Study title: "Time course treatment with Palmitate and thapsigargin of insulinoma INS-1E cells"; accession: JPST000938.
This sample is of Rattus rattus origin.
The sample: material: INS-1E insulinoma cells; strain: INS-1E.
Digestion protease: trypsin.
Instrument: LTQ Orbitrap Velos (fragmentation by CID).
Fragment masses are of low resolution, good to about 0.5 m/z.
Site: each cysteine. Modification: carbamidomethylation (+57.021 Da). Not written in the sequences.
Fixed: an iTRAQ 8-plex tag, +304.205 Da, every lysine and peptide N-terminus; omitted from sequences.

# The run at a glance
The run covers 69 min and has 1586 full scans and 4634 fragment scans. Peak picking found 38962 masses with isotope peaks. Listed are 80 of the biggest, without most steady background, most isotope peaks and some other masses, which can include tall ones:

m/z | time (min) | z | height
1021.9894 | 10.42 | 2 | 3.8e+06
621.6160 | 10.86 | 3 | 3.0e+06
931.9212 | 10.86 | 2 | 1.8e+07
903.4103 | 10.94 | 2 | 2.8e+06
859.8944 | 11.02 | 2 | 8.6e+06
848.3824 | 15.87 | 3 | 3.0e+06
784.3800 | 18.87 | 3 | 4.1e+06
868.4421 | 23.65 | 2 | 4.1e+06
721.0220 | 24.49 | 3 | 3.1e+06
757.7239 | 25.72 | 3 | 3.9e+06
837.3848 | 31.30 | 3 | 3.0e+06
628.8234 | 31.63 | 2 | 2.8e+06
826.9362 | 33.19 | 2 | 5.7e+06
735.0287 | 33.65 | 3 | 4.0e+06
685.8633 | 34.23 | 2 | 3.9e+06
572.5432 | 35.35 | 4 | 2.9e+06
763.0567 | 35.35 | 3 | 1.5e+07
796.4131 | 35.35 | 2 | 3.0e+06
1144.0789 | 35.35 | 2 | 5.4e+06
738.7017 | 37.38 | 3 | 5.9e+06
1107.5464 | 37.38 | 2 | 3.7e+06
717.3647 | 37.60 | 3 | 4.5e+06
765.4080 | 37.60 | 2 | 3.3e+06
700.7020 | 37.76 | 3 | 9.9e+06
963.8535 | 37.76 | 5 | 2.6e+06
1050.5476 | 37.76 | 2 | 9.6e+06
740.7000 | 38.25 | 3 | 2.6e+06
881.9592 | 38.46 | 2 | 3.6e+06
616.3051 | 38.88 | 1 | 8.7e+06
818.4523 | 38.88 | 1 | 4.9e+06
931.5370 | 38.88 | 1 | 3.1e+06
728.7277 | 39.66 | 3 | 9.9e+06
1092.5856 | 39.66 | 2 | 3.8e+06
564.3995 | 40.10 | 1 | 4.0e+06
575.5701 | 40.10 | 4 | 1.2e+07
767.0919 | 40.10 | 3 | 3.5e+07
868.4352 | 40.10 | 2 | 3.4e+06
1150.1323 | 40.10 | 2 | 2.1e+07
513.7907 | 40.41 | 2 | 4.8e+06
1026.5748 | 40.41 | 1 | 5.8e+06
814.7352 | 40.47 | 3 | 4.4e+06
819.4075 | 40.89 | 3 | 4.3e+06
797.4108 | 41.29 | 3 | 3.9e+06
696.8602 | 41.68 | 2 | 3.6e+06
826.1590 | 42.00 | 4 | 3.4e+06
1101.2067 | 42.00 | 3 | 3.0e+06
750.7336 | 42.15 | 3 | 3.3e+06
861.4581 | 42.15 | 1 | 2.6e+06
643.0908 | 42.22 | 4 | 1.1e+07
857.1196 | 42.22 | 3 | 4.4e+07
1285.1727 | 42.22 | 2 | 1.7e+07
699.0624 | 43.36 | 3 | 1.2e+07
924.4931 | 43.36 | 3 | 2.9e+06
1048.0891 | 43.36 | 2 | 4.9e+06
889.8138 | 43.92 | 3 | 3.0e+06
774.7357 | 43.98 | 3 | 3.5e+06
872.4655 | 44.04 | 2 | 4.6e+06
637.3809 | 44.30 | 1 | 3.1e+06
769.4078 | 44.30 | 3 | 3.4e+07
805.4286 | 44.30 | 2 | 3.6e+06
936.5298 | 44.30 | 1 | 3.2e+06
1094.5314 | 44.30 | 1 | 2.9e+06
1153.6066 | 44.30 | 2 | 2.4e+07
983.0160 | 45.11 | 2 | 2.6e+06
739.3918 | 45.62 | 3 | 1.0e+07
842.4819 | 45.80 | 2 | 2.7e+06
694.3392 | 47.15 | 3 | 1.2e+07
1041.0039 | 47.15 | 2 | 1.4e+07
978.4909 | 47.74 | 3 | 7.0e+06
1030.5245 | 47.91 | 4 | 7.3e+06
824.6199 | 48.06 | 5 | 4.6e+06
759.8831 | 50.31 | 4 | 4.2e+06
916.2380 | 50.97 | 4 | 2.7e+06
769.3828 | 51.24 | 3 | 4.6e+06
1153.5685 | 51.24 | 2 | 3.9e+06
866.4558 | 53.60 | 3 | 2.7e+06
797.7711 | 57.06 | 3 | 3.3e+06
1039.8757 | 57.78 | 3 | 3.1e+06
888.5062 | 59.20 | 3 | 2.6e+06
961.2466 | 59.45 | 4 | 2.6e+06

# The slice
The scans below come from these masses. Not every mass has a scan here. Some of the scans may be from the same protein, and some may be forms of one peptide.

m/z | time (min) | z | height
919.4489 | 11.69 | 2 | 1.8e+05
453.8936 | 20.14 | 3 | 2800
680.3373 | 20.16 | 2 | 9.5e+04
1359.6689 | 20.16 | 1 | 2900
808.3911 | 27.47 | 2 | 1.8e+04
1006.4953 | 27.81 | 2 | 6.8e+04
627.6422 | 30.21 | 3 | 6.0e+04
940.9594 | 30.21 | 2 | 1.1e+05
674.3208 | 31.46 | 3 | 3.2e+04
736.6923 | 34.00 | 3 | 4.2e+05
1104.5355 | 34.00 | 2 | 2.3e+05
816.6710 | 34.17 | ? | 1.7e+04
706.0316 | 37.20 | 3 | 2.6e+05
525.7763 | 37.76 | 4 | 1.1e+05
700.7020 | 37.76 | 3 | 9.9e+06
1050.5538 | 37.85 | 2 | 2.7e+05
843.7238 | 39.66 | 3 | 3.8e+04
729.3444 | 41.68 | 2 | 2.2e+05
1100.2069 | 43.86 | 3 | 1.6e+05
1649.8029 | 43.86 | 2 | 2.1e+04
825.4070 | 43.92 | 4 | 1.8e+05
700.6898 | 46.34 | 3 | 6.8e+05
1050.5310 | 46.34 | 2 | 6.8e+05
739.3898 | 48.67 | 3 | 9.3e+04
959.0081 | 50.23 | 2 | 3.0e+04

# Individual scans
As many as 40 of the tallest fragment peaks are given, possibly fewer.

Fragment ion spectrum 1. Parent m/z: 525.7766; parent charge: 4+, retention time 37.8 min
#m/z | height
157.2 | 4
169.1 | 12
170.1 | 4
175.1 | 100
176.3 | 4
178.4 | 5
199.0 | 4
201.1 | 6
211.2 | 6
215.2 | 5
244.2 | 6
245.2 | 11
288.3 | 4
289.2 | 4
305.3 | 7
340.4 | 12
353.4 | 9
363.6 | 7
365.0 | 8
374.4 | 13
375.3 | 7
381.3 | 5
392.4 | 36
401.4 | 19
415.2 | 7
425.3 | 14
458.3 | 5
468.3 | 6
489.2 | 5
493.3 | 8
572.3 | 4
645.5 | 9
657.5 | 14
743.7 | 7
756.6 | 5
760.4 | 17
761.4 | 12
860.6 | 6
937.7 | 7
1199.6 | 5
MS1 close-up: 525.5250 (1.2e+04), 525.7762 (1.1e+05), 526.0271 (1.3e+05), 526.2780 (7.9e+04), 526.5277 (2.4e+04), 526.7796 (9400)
Ion assignments:
m/z 175.1: y1 +R
m/z 288.3: y2 +I
m/z 401.4: y3 +L
m/z 645.5: y5 +ED
m/z 760.4: y6 +D
m/z 392.4: b1 +S
m/z 245.2: b2++ +P
m/z 657.5: b4 +PA
m/z 756.6: b5 +V
m/z 157.2: y1-H2O
Candidate sequences:
1) SPPAVQQDNVDEDLIR (firm, 99%)
Source protein: Ubiquitin-like modifier-activating enzyme 1 (Uba1, Q5U300, Rattus norvegicus)

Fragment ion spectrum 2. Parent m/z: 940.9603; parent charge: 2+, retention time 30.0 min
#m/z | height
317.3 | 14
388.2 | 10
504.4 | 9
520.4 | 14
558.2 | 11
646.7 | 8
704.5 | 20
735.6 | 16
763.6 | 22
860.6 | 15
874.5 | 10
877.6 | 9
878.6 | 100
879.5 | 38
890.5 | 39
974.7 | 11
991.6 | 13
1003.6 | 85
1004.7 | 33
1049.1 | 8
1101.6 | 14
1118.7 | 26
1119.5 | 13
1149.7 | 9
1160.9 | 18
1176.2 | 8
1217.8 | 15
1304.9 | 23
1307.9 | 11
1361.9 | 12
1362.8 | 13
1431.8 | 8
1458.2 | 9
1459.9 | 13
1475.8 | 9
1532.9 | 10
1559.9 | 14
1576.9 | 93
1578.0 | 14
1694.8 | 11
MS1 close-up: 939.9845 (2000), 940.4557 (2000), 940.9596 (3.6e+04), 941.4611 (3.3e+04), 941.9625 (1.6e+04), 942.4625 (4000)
Ion assignments:
m/z 317.3: y3 +AAR
m/z 704.5: y6 +EEE
m/z 890.5: y8 +GE
m/z 1003.6: y9 +L
m/z 1118.7: y10 +D
m/z 1217.8: y11 +V
m/z 1304.9: y12 +S
m/z 1361.9: y13 +G
m/z 1475.8: y14 +N
m/z 520.4: b2 +TN
m/z 763.6: b5 +GSV
m/z 878.6: b6 +D
m/z 991.6: b7 +L
m/z 1101.6: y10-NH3
m/z 860.6: b6-H2O
m/z 974.7: b7-NH3
m/z 1160.9: b9-NH3
m/z 735.6: a5
m/z 1149.7: a9
m/z 879.5: b6 13C
m/z 1004.7: y9 13C
m/z 1362.8: y13 13C
Candidate sequences:
1) TNGSVDLGEEEEAAR (firm, 99%)
Source protein: 55 kDa erythrocyte membrane protein (Mpp1, Q6F6B2, Rattus norvegicus)

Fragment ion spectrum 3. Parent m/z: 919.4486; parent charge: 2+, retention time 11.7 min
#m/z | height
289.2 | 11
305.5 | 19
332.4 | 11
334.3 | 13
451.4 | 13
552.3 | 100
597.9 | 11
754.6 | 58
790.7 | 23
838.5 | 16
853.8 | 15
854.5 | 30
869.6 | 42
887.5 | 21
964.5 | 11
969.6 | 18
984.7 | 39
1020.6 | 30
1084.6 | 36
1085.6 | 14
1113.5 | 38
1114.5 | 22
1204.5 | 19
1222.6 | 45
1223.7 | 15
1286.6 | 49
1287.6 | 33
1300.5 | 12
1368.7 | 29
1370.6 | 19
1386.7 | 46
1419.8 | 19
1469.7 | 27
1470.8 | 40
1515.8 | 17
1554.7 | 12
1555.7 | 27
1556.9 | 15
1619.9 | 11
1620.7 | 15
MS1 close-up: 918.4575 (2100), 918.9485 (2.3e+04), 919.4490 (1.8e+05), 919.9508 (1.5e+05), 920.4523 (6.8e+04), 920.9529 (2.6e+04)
Ion assignments:
m/z 451.4: y1 +K
m/z 552.3: y2 +T
m/z 754.6: y4 +SD
m/z 869.6: y5 +D
m/z 984.7: y6 +D
m/z 1113.5: y7 +E
m/z 1386.7: y10 +SSV
m/z 854.5: b5
m/z 969.6: b6 +D
m/z 1084.6: b7 +D
m/z 1286.6: b9 +SD
m/z 597.9: y8-H2O++
m/z 1368.7: y10-H2O
m/z 1085.6: b7 13C
m/z 1114.5: y7 13C
m/z 1287.6: b9 13C
Candidate sequences:
1) M(ox)SSVEDDSDTK (firm, 99%)
Source protein: Scaffold attachment factor B1 (Safb, O88453, Rattus norvegicus)

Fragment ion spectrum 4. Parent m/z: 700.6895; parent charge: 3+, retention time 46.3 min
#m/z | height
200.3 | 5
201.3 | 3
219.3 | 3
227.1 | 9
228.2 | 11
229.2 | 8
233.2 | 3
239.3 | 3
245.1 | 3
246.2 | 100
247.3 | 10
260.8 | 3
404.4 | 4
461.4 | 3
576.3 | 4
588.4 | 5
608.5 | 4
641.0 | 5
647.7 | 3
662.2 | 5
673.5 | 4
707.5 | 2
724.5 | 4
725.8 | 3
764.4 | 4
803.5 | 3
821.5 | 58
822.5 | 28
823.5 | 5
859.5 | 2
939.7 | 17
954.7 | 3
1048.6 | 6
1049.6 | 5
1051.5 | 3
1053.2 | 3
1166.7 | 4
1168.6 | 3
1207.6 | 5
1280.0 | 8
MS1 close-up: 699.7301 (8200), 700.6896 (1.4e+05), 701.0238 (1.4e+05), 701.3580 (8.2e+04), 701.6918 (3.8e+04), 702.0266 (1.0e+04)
Ion assignments:
m/z 246.2: y2 +AR
m/z 724.5: y6
m/z 821.5: y7 +P
m/z 1048.6: y9 +NL
m/z 404.4: b1 +V
m/z 461.4: b2 +G
m/z 608.5: b3 +F
m/z 939.7: b6 +SED
m/z 1166.7: b8 +IN
m/z 228.2: y2-H2O
m/z 707.5: y6-NH3
m/z 803.5: y7-H2O
m/z 954.7: b15-H2O++
m/z 822.5: y7 13C
m/z 1049.6: y9 13C
Candidate sequences:
1) VGFSEDINLPESFDAR (firm, 99%)
Source protein: Cathepsin B (Ctsb, P00787, Rattus norvegicus)

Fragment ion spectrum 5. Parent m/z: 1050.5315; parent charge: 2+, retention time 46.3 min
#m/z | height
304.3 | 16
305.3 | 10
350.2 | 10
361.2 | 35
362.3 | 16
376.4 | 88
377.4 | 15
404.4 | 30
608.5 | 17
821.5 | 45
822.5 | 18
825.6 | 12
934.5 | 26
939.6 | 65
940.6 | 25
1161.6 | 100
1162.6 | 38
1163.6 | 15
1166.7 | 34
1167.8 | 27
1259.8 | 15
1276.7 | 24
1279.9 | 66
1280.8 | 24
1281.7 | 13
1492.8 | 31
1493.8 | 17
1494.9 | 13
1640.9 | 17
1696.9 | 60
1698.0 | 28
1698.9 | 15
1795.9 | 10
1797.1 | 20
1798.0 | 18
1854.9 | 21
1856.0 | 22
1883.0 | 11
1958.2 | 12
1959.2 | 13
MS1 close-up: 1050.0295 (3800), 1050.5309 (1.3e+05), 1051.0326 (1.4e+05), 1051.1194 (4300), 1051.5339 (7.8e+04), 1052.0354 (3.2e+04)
The same neutral mass as scan 4, in a different charge state and at about the same time. Recurring here: that scan's b1, b3, b6, b8 and y7.
Ion assignments:
m/z 361.2: y3 +DAR
m/z 821.5: y7
m/z 934.5: y8 +L
m/z 1161.6: y10 +IN
m/z 1276.7: y11 +D
m/z 1492.8: y13 +SE
m/z 1696.9: y15 +GF
m/z 404.4: b1 +V
m/z 608.5: b3 +GF
m/z 939.6: b6 +SED
m/z 1166.7: b8 +IN
m/z 1279.9: b9 +L
m/z 1854.9: b14
m/z 1259.8: y11-NH3
m/z 376.4: a1
m/z 822.5: y7 13C
m/z 940.6: b6 13C
m/z 1162.6: y10 13C
m/z 1167.8: b8 13C
m/z 1280.8: b9 13C
m/z 1493.8: y13 13C
m/z 1698.0: y15 13C
m/z 1856.0: b14 13C
Candidate sequences:
1) VGFSEDINLPESFDAR (firm, 99%)
Source protein: Cathepsin B (Ctsb, P00787, Rattus norvegicus)

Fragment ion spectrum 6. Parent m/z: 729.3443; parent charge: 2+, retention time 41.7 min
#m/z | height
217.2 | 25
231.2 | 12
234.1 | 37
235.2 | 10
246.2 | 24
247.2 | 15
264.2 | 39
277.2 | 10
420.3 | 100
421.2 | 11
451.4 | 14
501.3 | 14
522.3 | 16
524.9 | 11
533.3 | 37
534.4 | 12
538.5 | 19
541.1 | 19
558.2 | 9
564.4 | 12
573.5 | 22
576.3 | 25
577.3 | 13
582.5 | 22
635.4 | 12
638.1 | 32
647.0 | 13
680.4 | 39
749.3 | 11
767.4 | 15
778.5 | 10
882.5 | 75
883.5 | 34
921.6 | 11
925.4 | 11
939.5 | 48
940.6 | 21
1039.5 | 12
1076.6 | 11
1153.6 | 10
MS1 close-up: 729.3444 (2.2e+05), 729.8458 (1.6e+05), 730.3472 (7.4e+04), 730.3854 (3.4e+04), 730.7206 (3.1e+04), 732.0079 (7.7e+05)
Ion assignments:
m/z 576.3: y5
m/z 925.4: y8 +FSD
m/z 420.3: b1 +D
m/z 533.3: b2 +L
m/z 680.4: b3 +F
m/z 767.4: b4 +S
m/z 882.5: b5 +D
m/z 939.5: b6 +G
m/z 1076.6: b7 +H
m/z 582.5: b8++ +S
m/z 647.0: b9++ +E
m/z 277.2: y2-H2O
m/z 501.3: y4-H2O
m/z 558.2: y5-H2O
m/z 921.6: b6-H2O
m/z 421.2: b1 13C
m/z 534.4: b2 13C
m/z 883.5: b5 13C
m/z 940.6: b6 13C
Candidate sequences:
1) DLFSDGHSEF (firm, 99%)
Source protein: Protein disulfide-isomerase A3 (Pdia3, P11598, Rattus norvegicus)

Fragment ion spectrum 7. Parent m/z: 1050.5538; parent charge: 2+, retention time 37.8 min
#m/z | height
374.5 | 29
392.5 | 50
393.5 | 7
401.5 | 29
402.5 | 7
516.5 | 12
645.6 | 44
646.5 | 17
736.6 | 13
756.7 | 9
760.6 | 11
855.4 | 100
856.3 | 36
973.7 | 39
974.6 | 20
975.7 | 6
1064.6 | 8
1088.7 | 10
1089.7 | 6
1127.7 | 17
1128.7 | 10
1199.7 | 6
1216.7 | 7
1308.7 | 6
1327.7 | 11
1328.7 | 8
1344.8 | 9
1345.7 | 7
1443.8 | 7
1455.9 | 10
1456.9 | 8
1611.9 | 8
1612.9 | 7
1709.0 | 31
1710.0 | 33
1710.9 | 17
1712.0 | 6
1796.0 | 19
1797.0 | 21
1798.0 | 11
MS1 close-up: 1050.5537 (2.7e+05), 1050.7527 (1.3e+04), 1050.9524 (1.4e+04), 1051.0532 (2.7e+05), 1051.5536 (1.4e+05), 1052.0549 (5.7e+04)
The same neutral mass as scan 1, in a different charge state and at about the same time. Recurring here: scan 1's b1, b5, y3, y5 and y6.
Ion assignments:
m/z 401.5: y3 +LIR
m/z 516.5: y4 +D
m/z 645.6: y5 +E
m/z 760.6: y6 +D
m/z 973.7: y8 +NV
m/z 1088.7: y9 +D
m/z 1216.7: y10 +Q
m/z 1344.8: y11 +Q
m/z 1443.8: y12 +V
m/z 1611.9: y14 +PA
m/z 1709.0: y15 +P
m/z 855.4: y15++
m/z 392.5: b1 +S
m/z 756.7: b5
m/z 1127.7: b8 +QQD
m/z 1455.9: b11 +NVD
m/z 1199.7: y10-NH3
m/z 1327.7: y11-NH3
m/z 1796.0: b14-NH3
m/z 393.5: b1 13C
m/z 402.5: y3 13C
m/z 646.5: y5 13C
m/z 974.6: y8 13C
m/z 1089.7: y9 13C
m/z 1128.7: b8 13C
m/z 1328.7: y11-NH3 13C
m/z 1345.7: y11 13C
m/z 1456.9: b11 13C
m/z 1612.9: y14 13C
m/z 1710.0: y15 13C
m/z 1797.0: b14-NH3 13C
Candidate sequences:
1) SPPAVQQDNVDEDLIR (good, 90%)
Source protein: Ubiquitin-like modifier-activating enzyme 1 (Uba1, Q5U300, Rattus norvegicus)

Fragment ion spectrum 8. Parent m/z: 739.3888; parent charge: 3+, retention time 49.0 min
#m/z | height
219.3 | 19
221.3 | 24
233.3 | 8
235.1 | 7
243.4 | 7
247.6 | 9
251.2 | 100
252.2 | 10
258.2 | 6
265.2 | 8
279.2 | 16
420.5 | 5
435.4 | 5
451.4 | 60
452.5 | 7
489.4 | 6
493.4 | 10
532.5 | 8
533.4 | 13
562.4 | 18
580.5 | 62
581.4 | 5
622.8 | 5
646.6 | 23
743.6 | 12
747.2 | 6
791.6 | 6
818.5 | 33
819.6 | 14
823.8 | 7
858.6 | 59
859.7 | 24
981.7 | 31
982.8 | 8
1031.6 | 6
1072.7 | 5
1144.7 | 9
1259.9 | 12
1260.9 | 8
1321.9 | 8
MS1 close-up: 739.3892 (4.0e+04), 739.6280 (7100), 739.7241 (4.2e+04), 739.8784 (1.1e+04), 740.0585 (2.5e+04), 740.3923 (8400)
Ion assignments:
m/z 451.4: y1 +K
m/z 580.5: y2 +E
m/z 743.6: y3 +Y
m/z 858.6: y4 +D
m/z 1072.7: y6 +DV
m/z 420.5: b1 +D
m/z 533.4: b2 +L
m/z 646.6: b3 +L
m/z 818.5: b5 +TA
m/z 981.7: b6 +Y
m/z 1144.7: b7 +Y
m/z 1259.9: b8 +D
m/z 562.4: y2-H2O
m/z 452.5: y1 13C
m/z 581.4: y2 13C
m/z 819.6: b5 13C
m/z 859.7: y4 13C
m/z 982.8: b6 13C
m/z 1260.9: b8 13C
Candidate sequences:
1) DLLTAYYDVDYEK (firm, 99%)
Source protein: Protein disulfide-isomerase A3 (Pdia3, P11598, Rattus norvegicus)

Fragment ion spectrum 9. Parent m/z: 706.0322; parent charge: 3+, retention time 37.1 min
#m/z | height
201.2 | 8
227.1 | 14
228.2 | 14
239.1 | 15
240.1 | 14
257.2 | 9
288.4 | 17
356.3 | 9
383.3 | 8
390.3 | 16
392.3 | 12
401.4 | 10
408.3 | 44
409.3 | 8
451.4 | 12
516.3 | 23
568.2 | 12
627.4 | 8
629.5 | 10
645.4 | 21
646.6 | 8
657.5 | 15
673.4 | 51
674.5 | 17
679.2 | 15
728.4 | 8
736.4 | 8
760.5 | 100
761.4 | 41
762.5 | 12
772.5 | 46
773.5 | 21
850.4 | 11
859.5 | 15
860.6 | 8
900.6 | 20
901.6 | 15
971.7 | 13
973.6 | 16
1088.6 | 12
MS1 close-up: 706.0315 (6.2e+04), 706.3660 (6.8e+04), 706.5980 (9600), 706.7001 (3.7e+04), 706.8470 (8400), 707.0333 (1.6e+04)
Ion assignments:
m/z 288.4: y2 +IR
m/z 401.4: y3 +L
m/z 201.2: y3++
m/z 516.3: y4 +D
m/z 645.4: y5 +E
m/z 760.5: y6 +D
m/z 859.5: y7 +V
m/z 973.6: y8 +N
m/z 1088.6: y9 +D
m/z 392.3: b1 +S
m/z 673.4: b4 +P(ox)PA
m/z 772.5: b5 +V
m/z 900.6: b6 +Q
m/z 629.5: b9++ +QDN
m/z 679.2: b10++ +V
m/z 736.4: b11++ +D
m/z 971.7: b15++
m/z 383.3: y3-H2O
m/z 627.4: y5-H2O
m/z 646.6: y5 13C
m/z 674.5: b4 13C
m/z 761.4: y6 13C
m/z 773.5: b5 13C
m/z 860.6: y7 13C
Candidate sequences:
1) SP(ox)PAVQQDNVDEDLIR (speculative, 35%)
2) SPP(ox)AVQQDNVDEDLIR (speculative, 35%)
The site of the modification is ambiguous.
Source protein: Ubiquitin-like modifier-activating enzyme 1 (Uba1, Q5U300, Rattus norvegicus), if the peptide is right

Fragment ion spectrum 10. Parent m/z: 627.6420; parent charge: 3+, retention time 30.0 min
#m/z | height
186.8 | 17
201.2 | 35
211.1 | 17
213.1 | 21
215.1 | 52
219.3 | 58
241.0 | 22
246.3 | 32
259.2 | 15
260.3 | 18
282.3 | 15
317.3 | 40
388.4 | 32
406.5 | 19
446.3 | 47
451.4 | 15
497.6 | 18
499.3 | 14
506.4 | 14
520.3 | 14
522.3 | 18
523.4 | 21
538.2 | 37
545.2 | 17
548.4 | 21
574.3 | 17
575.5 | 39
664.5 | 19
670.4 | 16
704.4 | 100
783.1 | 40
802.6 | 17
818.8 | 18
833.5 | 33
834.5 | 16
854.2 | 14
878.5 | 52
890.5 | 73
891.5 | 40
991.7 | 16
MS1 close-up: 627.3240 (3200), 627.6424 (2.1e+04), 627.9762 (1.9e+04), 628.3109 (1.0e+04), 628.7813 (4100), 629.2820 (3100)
The same neutral mass as scan 2, in a different charge state and at about the same time. Shared peaks include scan 2's b2, b6, b7, y3, y6 and y8.
Ion assignments:
m/z 246.3: y2 +AR
m/z 317.3: y3 +A
m/z 446.3: y4 +E
m/z 575.5: y5 +E
m/z 704.4: y6 +E
m/z 833.5: y7 +E
m/z 890.5: y8 +G
m/z 406.5: b1 +T
m/z 520.3: b2 +N
m/z 664.5: b4 +GS
m/z 878.5: b6 +VD
m/z 991.7: b7 +L
m/z 783.1: b12++
m/z 818.8: b13++ +A
m/z 854.2: b14++ +A
m/z 834.5: y7 13C
m/z 891.5: y8 13C
Candidate sequences:
1) TNGSVDLGEEEEAAR (firm, 99%)
Source protein: 55 kDa erythrocyte membrane protein (Mpp1, Q6F6B2, Rattus norvegicus)

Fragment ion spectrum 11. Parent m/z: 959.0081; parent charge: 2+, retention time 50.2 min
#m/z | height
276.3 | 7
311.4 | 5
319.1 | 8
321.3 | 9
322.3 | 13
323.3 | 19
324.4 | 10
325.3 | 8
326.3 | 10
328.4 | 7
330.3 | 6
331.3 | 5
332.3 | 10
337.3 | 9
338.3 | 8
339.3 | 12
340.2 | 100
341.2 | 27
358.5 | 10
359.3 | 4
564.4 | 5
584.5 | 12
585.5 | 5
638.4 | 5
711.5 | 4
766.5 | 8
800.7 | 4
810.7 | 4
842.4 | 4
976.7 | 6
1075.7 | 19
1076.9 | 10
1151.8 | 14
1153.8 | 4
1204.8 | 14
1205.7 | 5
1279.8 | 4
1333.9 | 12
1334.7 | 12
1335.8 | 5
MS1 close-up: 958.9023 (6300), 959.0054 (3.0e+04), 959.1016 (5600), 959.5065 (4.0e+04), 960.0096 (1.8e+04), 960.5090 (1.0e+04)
Ion assignments: no ion series assigned
Candidate sequences: no reliable match

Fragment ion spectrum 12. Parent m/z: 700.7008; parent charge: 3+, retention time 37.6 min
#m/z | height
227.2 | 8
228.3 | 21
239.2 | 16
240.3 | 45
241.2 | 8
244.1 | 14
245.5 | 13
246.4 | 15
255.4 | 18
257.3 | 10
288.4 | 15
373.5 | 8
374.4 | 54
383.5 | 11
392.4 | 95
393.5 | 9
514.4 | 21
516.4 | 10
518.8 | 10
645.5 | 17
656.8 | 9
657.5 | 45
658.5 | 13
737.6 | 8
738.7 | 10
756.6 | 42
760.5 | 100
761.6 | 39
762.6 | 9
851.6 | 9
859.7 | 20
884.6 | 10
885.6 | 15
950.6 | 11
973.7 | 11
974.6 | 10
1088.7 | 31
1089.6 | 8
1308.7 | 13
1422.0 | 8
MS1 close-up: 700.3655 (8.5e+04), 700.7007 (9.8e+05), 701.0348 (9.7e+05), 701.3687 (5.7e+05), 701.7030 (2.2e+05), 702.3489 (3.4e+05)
The same neutral mass as scan 1, in a different charge state and at about the same time. Recurring here: scan 1's b1, b2++, b4, b5, y2, y5 and y6.
Ion assignments:
m/z 288.4: y2 +IR
m/z 516.4: y4 +DL
m/z 645.5: y5 +E
m/z 760.5: y6 +D
m/z 859.7: y7 +V
m/z 973.7: y8 +N
m/z 1088.7: y9 +D
m/z 392.4: b1 +S
m/z 245.5: b2++ +P
m/z 657.5: b4 +PA
m/z 756.6: b5 +V
m/z 884.6: b6 +Q
m/z 383.5: y3-H2O
m/z 393.5: b1 13C
m/z 658.5: b4 13C
m/z 761.6: y6 13C
m/z 1089.6: y9 13C
Candidate sequences:
1) SPPAVQQDNVDEDLIR (firm, 99%)
Source protein: Ubiquitin-like modifier-activating enzyme 1 (Uba1, Q5U300, Rattus norvegicus)

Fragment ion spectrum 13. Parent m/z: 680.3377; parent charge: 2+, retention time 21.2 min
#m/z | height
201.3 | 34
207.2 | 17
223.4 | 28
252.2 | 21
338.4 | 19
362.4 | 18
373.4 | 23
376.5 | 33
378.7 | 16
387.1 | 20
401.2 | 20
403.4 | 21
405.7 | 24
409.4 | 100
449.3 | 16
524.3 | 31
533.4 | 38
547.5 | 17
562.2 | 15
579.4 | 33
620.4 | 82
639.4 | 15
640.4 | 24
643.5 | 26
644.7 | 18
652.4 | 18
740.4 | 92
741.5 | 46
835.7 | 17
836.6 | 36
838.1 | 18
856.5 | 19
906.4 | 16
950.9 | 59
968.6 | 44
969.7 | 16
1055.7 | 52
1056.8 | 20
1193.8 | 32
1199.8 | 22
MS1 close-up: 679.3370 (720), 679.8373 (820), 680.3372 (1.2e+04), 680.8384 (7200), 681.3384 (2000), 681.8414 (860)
Ion assignments:
m/z 409.4: y3 +YAR
m/z 524.3: y4 +D
m/z 639.4: y5 +D
m/z 740.4: y6 +T
m/z 968.6: y8 +ID
m/z 620.4: b3 +SID
m/z 836.6: b5 +TD
m/z 741.5: y6 13C
m/z 969.7: y8 13C
Candidate sequences:
1) SIDTDDYAR (firm, 98%)
Source protein: E3 ubiquitin-protein ligase HERC2 (Herc2, A0A0G2JUC9, Rattus norvegicus)

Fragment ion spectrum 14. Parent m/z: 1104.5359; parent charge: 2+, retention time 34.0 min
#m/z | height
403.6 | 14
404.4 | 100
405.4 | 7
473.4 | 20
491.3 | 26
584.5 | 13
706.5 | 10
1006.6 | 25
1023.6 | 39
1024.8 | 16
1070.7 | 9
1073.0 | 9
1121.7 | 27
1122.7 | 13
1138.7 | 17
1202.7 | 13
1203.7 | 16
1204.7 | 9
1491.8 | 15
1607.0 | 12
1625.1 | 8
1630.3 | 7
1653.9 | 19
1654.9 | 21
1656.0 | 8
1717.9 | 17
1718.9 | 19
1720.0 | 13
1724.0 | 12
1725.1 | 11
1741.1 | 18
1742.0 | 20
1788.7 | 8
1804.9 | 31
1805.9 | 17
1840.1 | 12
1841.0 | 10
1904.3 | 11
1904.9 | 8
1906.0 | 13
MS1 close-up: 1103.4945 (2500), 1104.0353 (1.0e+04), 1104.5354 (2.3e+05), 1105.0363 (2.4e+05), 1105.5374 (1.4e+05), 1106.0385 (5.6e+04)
Ion assignments:
m/z 584.5: y4
m/z 1202.7: y10
m/z 1491.8: y13 +SSD
m/z 1717.9: y15 +PE
m/z 1804.9: y16 +S
m/z 404.4: b1 +V
m/z 491.3: b2 +S
m/z 1006.6: b7
m/z 1121.7: b8 +D
m/z 1724.0: b14
m/z 1070.7: y9-NH3
m/z 473.4: b2-H2O
m/z 405.4: b1 13C
m/z 1122.7: b8 13C
m/z 1718.9: y15 13C
m/z 1725.1: b14 13C
m/z 1805.9: y16 13C
Candidate sequences:
1) VSPESSDDTSTTIVYRM(ox) (good, 90%)
Source protein: Isoform 2 of Glutaminase kidney isoform, mitochondrial (Gls, P13264-2, Rattus norvegicus)

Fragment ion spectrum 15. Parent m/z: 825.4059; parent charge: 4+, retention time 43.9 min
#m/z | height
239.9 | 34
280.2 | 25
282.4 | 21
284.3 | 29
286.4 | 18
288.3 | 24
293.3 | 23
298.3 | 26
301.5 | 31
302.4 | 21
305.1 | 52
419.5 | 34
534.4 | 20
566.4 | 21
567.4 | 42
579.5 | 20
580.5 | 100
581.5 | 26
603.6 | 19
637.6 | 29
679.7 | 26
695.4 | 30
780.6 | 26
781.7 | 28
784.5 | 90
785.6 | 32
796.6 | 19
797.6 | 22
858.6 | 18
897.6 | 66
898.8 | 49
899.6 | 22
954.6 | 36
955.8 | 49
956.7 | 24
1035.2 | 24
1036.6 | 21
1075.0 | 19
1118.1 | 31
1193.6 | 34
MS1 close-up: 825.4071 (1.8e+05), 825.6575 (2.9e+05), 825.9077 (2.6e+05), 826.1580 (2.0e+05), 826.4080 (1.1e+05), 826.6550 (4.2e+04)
Ion assignments:
m/z 580.5: y2 +EK
m/z 419.5: b1 +N
m/z 566.4: b2 +F
m/z 637.6: b3 +A
m/z 784.5: b4 +M(ox)
m/z 897.6: b5 +I
m/z 954.6: b6 +G
m/z 534.4: b7++ +L
m/z 955.8: b16-H2O++
m/z 581.5: y2 13C
m/z 785.6: b4 13C
m/z 898.8: b5 13C
Candidate sequences:
1) NFAM(ox)IGLGCGEGGEITVTDM(ox)DTIEK (good, 90%)
Source protein: a variant or close relative of Ubiquitin-like modifier-activating enzyme 1 (Uba1, Q5U300, Rattus norvegicus)

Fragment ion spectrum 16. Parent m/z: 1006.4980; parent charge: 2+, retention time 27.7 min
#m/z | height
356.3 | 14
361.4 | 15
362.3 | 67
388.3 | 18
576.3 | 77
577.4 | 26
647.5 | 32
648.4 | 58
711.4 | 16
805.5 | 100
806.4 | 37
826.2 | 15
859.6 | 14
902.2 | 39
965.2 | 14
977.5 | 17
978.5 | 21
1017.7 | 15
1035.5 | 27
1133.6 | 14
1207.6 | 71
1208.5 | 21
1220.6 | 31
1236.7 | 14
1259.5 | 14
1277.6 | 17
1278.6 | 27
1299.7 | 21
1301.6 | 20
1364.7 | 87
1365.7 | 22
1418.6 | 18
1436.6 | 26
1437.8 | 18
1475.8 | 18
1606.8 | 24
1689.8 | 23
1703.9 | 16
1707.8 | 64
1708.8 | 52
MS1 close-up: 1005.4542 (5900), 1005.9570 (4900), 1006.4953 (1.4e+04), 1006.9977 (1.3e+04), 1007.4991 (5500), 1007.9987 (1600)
Ion assignments:
m/z 576.3: y6
m/z 805.5: y9 +GGD
m/z 977.5: y11 +GD
m/z 1133.6: y13 +GV
m/z 1220.6: y14 +S
m/z 1277.6: y15 +G
m/z 1364.7: y16 +S
m/z 1606.8: y18 +LE
m/z 648.4: b3 +TLE
m/z 1035.5: b8
m/z 1207.6: b10 +GD
m/z 1436.6: b13 +GGD
m/z 1259.5: y15-H2O
m/z 1475.8: y17-H2O
m/z 1017.7: b8-H2O
m/z 1418.6: b13-H2O
m/z 1236.7: a11
m/z 577.4: y6 13C
m/z 806.4: y9 13C
m/z 1208.5: b10 13C
m/z 1365.7: y16 13C
m/z 1437.8: b13 13C
Candidate sequences:
1) TLESGSGVGDGGDSGSGLR (good, 90%)
Source protein: 55 kDa erythrocyte membrane protein (Mpp1, Q6F6B2, Rattus norvegicus)

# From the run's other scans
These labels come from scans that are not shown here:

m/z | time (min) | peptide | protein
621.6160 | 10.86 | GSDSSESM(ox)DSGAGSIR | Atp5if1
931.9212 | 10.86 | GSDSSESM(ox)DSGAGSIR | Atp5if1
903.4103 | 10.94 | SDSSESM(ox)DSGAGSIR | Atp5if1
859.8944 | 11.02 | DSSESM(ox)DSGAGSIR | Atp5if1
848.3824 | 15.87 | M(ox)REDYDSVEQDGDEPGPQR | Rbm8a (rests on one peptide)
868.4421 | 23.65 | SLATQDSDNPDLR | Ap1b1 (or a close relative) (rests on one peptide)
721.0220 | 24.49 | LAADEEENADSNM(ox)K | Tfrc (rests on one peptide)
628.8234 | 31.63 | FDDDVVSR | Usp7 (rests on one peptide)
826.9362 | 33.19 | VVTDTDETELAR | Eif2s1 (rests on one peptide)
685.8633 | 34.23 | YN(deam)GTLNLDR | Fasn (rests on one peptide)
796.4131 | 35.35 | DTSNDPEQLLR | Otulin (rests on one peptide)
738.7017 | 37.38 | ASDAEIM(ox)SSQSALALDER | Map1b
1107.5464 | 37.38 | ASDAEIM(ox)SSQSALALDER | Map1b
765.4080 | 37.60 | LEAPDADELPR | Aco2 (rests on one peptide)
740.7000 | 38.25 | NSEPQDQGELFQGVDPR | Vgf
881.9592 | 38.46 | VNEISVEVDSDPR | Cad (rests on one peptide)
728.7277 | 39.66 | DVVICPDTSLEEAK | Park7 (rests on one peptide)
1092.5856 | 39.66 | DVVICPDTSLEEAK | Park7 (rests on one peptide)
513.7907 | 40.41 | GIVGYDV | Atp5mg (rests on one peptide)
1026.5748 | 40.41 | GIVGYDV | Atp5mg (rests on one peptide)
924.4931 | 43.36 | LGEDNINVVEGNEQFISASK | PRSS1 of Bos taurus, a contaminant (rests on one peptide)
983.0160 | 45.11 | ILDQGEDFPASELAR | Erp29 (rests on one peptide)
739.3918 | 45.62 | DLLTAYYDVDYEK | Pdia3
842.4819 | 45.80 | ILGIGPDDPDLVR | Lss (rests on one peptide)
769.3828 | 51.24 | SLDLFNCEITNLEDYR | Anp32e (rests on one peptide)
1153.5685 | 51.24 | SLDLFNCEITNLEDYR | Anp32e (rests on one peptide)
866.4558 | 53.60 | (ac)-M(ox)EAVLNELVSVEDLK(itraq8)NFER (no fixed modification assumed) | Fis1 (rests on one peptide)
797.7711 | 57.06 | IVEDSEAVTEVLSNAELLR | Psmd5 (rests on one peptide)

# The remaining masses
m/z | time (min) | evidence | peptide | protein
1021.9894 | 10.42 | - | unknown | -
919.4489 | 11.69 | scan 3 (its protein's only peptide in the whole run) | M(ox)SSVEDDSDTK | Safb (rests on one peptide)
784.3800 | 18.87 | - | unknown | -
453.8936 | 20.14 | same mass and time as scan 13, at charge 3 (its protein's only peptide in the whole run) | SIDTDDYAR | Herc2 (rests on one peptide)
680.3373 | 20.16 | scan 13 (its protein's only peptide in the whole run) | SIDTDDYAR | Herc2 (rests on one peptide)
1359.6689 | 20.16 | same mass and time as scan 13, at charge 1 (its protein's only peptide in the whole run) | SIDTDDYAR | Herc2 (rests on one peptide)
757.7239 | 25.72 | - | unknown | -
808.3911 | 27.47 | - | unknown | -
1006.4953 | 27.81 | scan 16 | TLESGSGVGDGGDSGSGLR | Mpp1
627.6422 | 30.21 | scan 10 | TNGSVDLGEEEEAAR | Mpp1
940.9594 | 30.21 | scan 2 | TNGSVDLGEEEEAAR | Mpp1
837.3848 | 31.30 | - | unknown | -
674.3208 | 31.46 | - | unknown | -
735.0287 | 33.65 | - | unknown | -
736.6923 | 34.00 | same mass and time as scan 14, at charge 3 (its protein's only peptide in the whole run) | VSPESSDDTSTTIVYRM(ox) | Gls (rests on one peptide)
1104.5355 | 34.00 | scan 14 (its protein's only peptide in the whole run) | VSPESSDDTSTTIVYRM(ox) | Gls (rests on one peptide)
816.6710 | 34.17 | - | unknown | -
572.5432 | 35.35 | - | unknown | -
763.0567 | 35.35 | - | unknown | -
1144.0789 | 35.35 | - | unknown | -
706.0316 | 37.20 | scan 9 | SP(ox)PAVQQDNVDEDLIR (only a guess) | Uba1, if the peptide is right
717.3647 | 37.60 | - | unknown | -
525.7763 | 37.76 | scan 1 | SPPAVQQDNVDEDLIR | Uba1
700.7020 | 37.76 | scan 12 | SPPAVQQDNVDEDLIR | Uba1
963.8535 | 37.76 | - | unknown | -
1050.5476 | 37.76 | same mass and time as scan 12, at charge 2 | SPPAVQQDNVDEDLIR | Uba1
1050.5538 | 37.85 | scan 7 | SPPAVQQDNVDEDLIR | Uba1
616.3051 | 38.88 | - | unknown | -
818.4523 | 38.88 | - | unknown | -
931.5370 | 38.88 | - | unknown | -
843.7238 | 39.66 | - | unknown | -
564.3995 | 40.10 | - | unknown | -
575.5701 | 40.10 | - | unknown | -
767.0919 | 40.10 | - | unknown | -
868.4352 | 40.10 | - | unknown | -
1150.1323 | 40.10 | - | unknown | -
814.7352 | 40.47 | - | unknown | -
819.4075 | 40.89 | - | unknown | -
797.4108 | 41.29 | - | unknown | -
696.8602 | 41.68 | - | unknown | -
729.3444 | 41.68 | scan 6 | DLFSDGHSEF | Pdia3
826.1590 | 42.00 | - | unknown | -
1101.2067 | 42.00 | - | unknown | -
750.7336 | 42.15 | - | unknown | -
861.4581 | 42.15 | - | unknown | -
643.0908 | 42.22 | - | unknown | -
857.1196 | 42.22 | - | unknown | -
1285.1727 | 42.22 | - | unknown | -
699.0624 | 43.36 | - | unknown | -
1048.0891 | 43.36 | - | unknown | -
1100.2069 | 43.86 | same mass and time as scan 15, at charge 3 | NFAM(ox)IGLGCGEGGEITVTDM(ox)DTIEK | a variant or close relative of Uba1
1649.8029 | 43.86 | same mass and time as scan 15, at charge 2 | NFAM(ox)IGLGCGEGGEITVTDM(ox)DTIEK | a variant or close relative of Uba1
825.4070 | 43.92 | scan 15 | NFAM(ox)IGLGCGEGGEITVTDM(ox)DTIEK | a variant or close relative of Uba1
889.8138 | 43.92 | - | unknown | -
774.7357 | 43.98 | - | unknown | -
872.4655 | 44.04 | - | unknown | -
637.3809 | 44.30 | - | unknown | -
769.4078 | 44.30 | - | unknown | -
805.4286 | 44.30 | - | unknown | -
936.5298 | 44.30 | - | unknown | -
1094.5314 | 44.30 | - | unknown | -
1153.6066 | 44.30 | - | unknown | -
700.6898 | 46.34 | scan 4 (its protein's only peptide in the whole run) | VGFSEDINLPESFDAR | Ctsb (rests on one peptide)
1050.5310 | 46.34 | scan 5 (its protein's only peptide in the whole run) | VGFSEDINLPESFDAR | Ctsb (rests on one peptide)
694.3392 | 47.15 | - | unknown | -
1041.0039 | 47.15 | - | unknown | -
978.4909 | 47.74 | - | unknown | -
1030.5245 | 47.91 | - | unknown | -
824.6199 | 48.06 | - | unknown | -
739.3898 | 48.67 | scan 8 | DLLTAYYDVDYEK | Pdia3
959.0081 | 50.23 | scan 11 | unknown | -
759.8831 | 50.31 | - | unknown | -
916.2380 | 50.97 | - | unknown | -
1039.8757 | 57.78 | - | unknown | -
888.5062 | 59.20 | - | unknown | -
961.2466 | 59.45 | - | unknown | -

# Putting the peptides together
- Scans 1, 7, 12 and 15: 2 peptides of Ubiquitin-like modifier-activating enzyme 1 (Uba1, Q5U300, Rattus norvegicus) or of its close relatives. Scan 9 may belong here too.
- Scans 2, 10 and 16: 2 peptides of 55 kDa erythrocyte membrane protein (Mpp1, Q6F6B2, Rattus norvegicus). These scans cover residues 2-20 and 54-68 of its 467 residues.
- Scans 6 and 8: 2 peptides of Protein disulfide-isomerase A3 (Pdia3, P11598, Rattus norvegicus). These scans cover residues 162-171 and 259-271 of its 505 residues.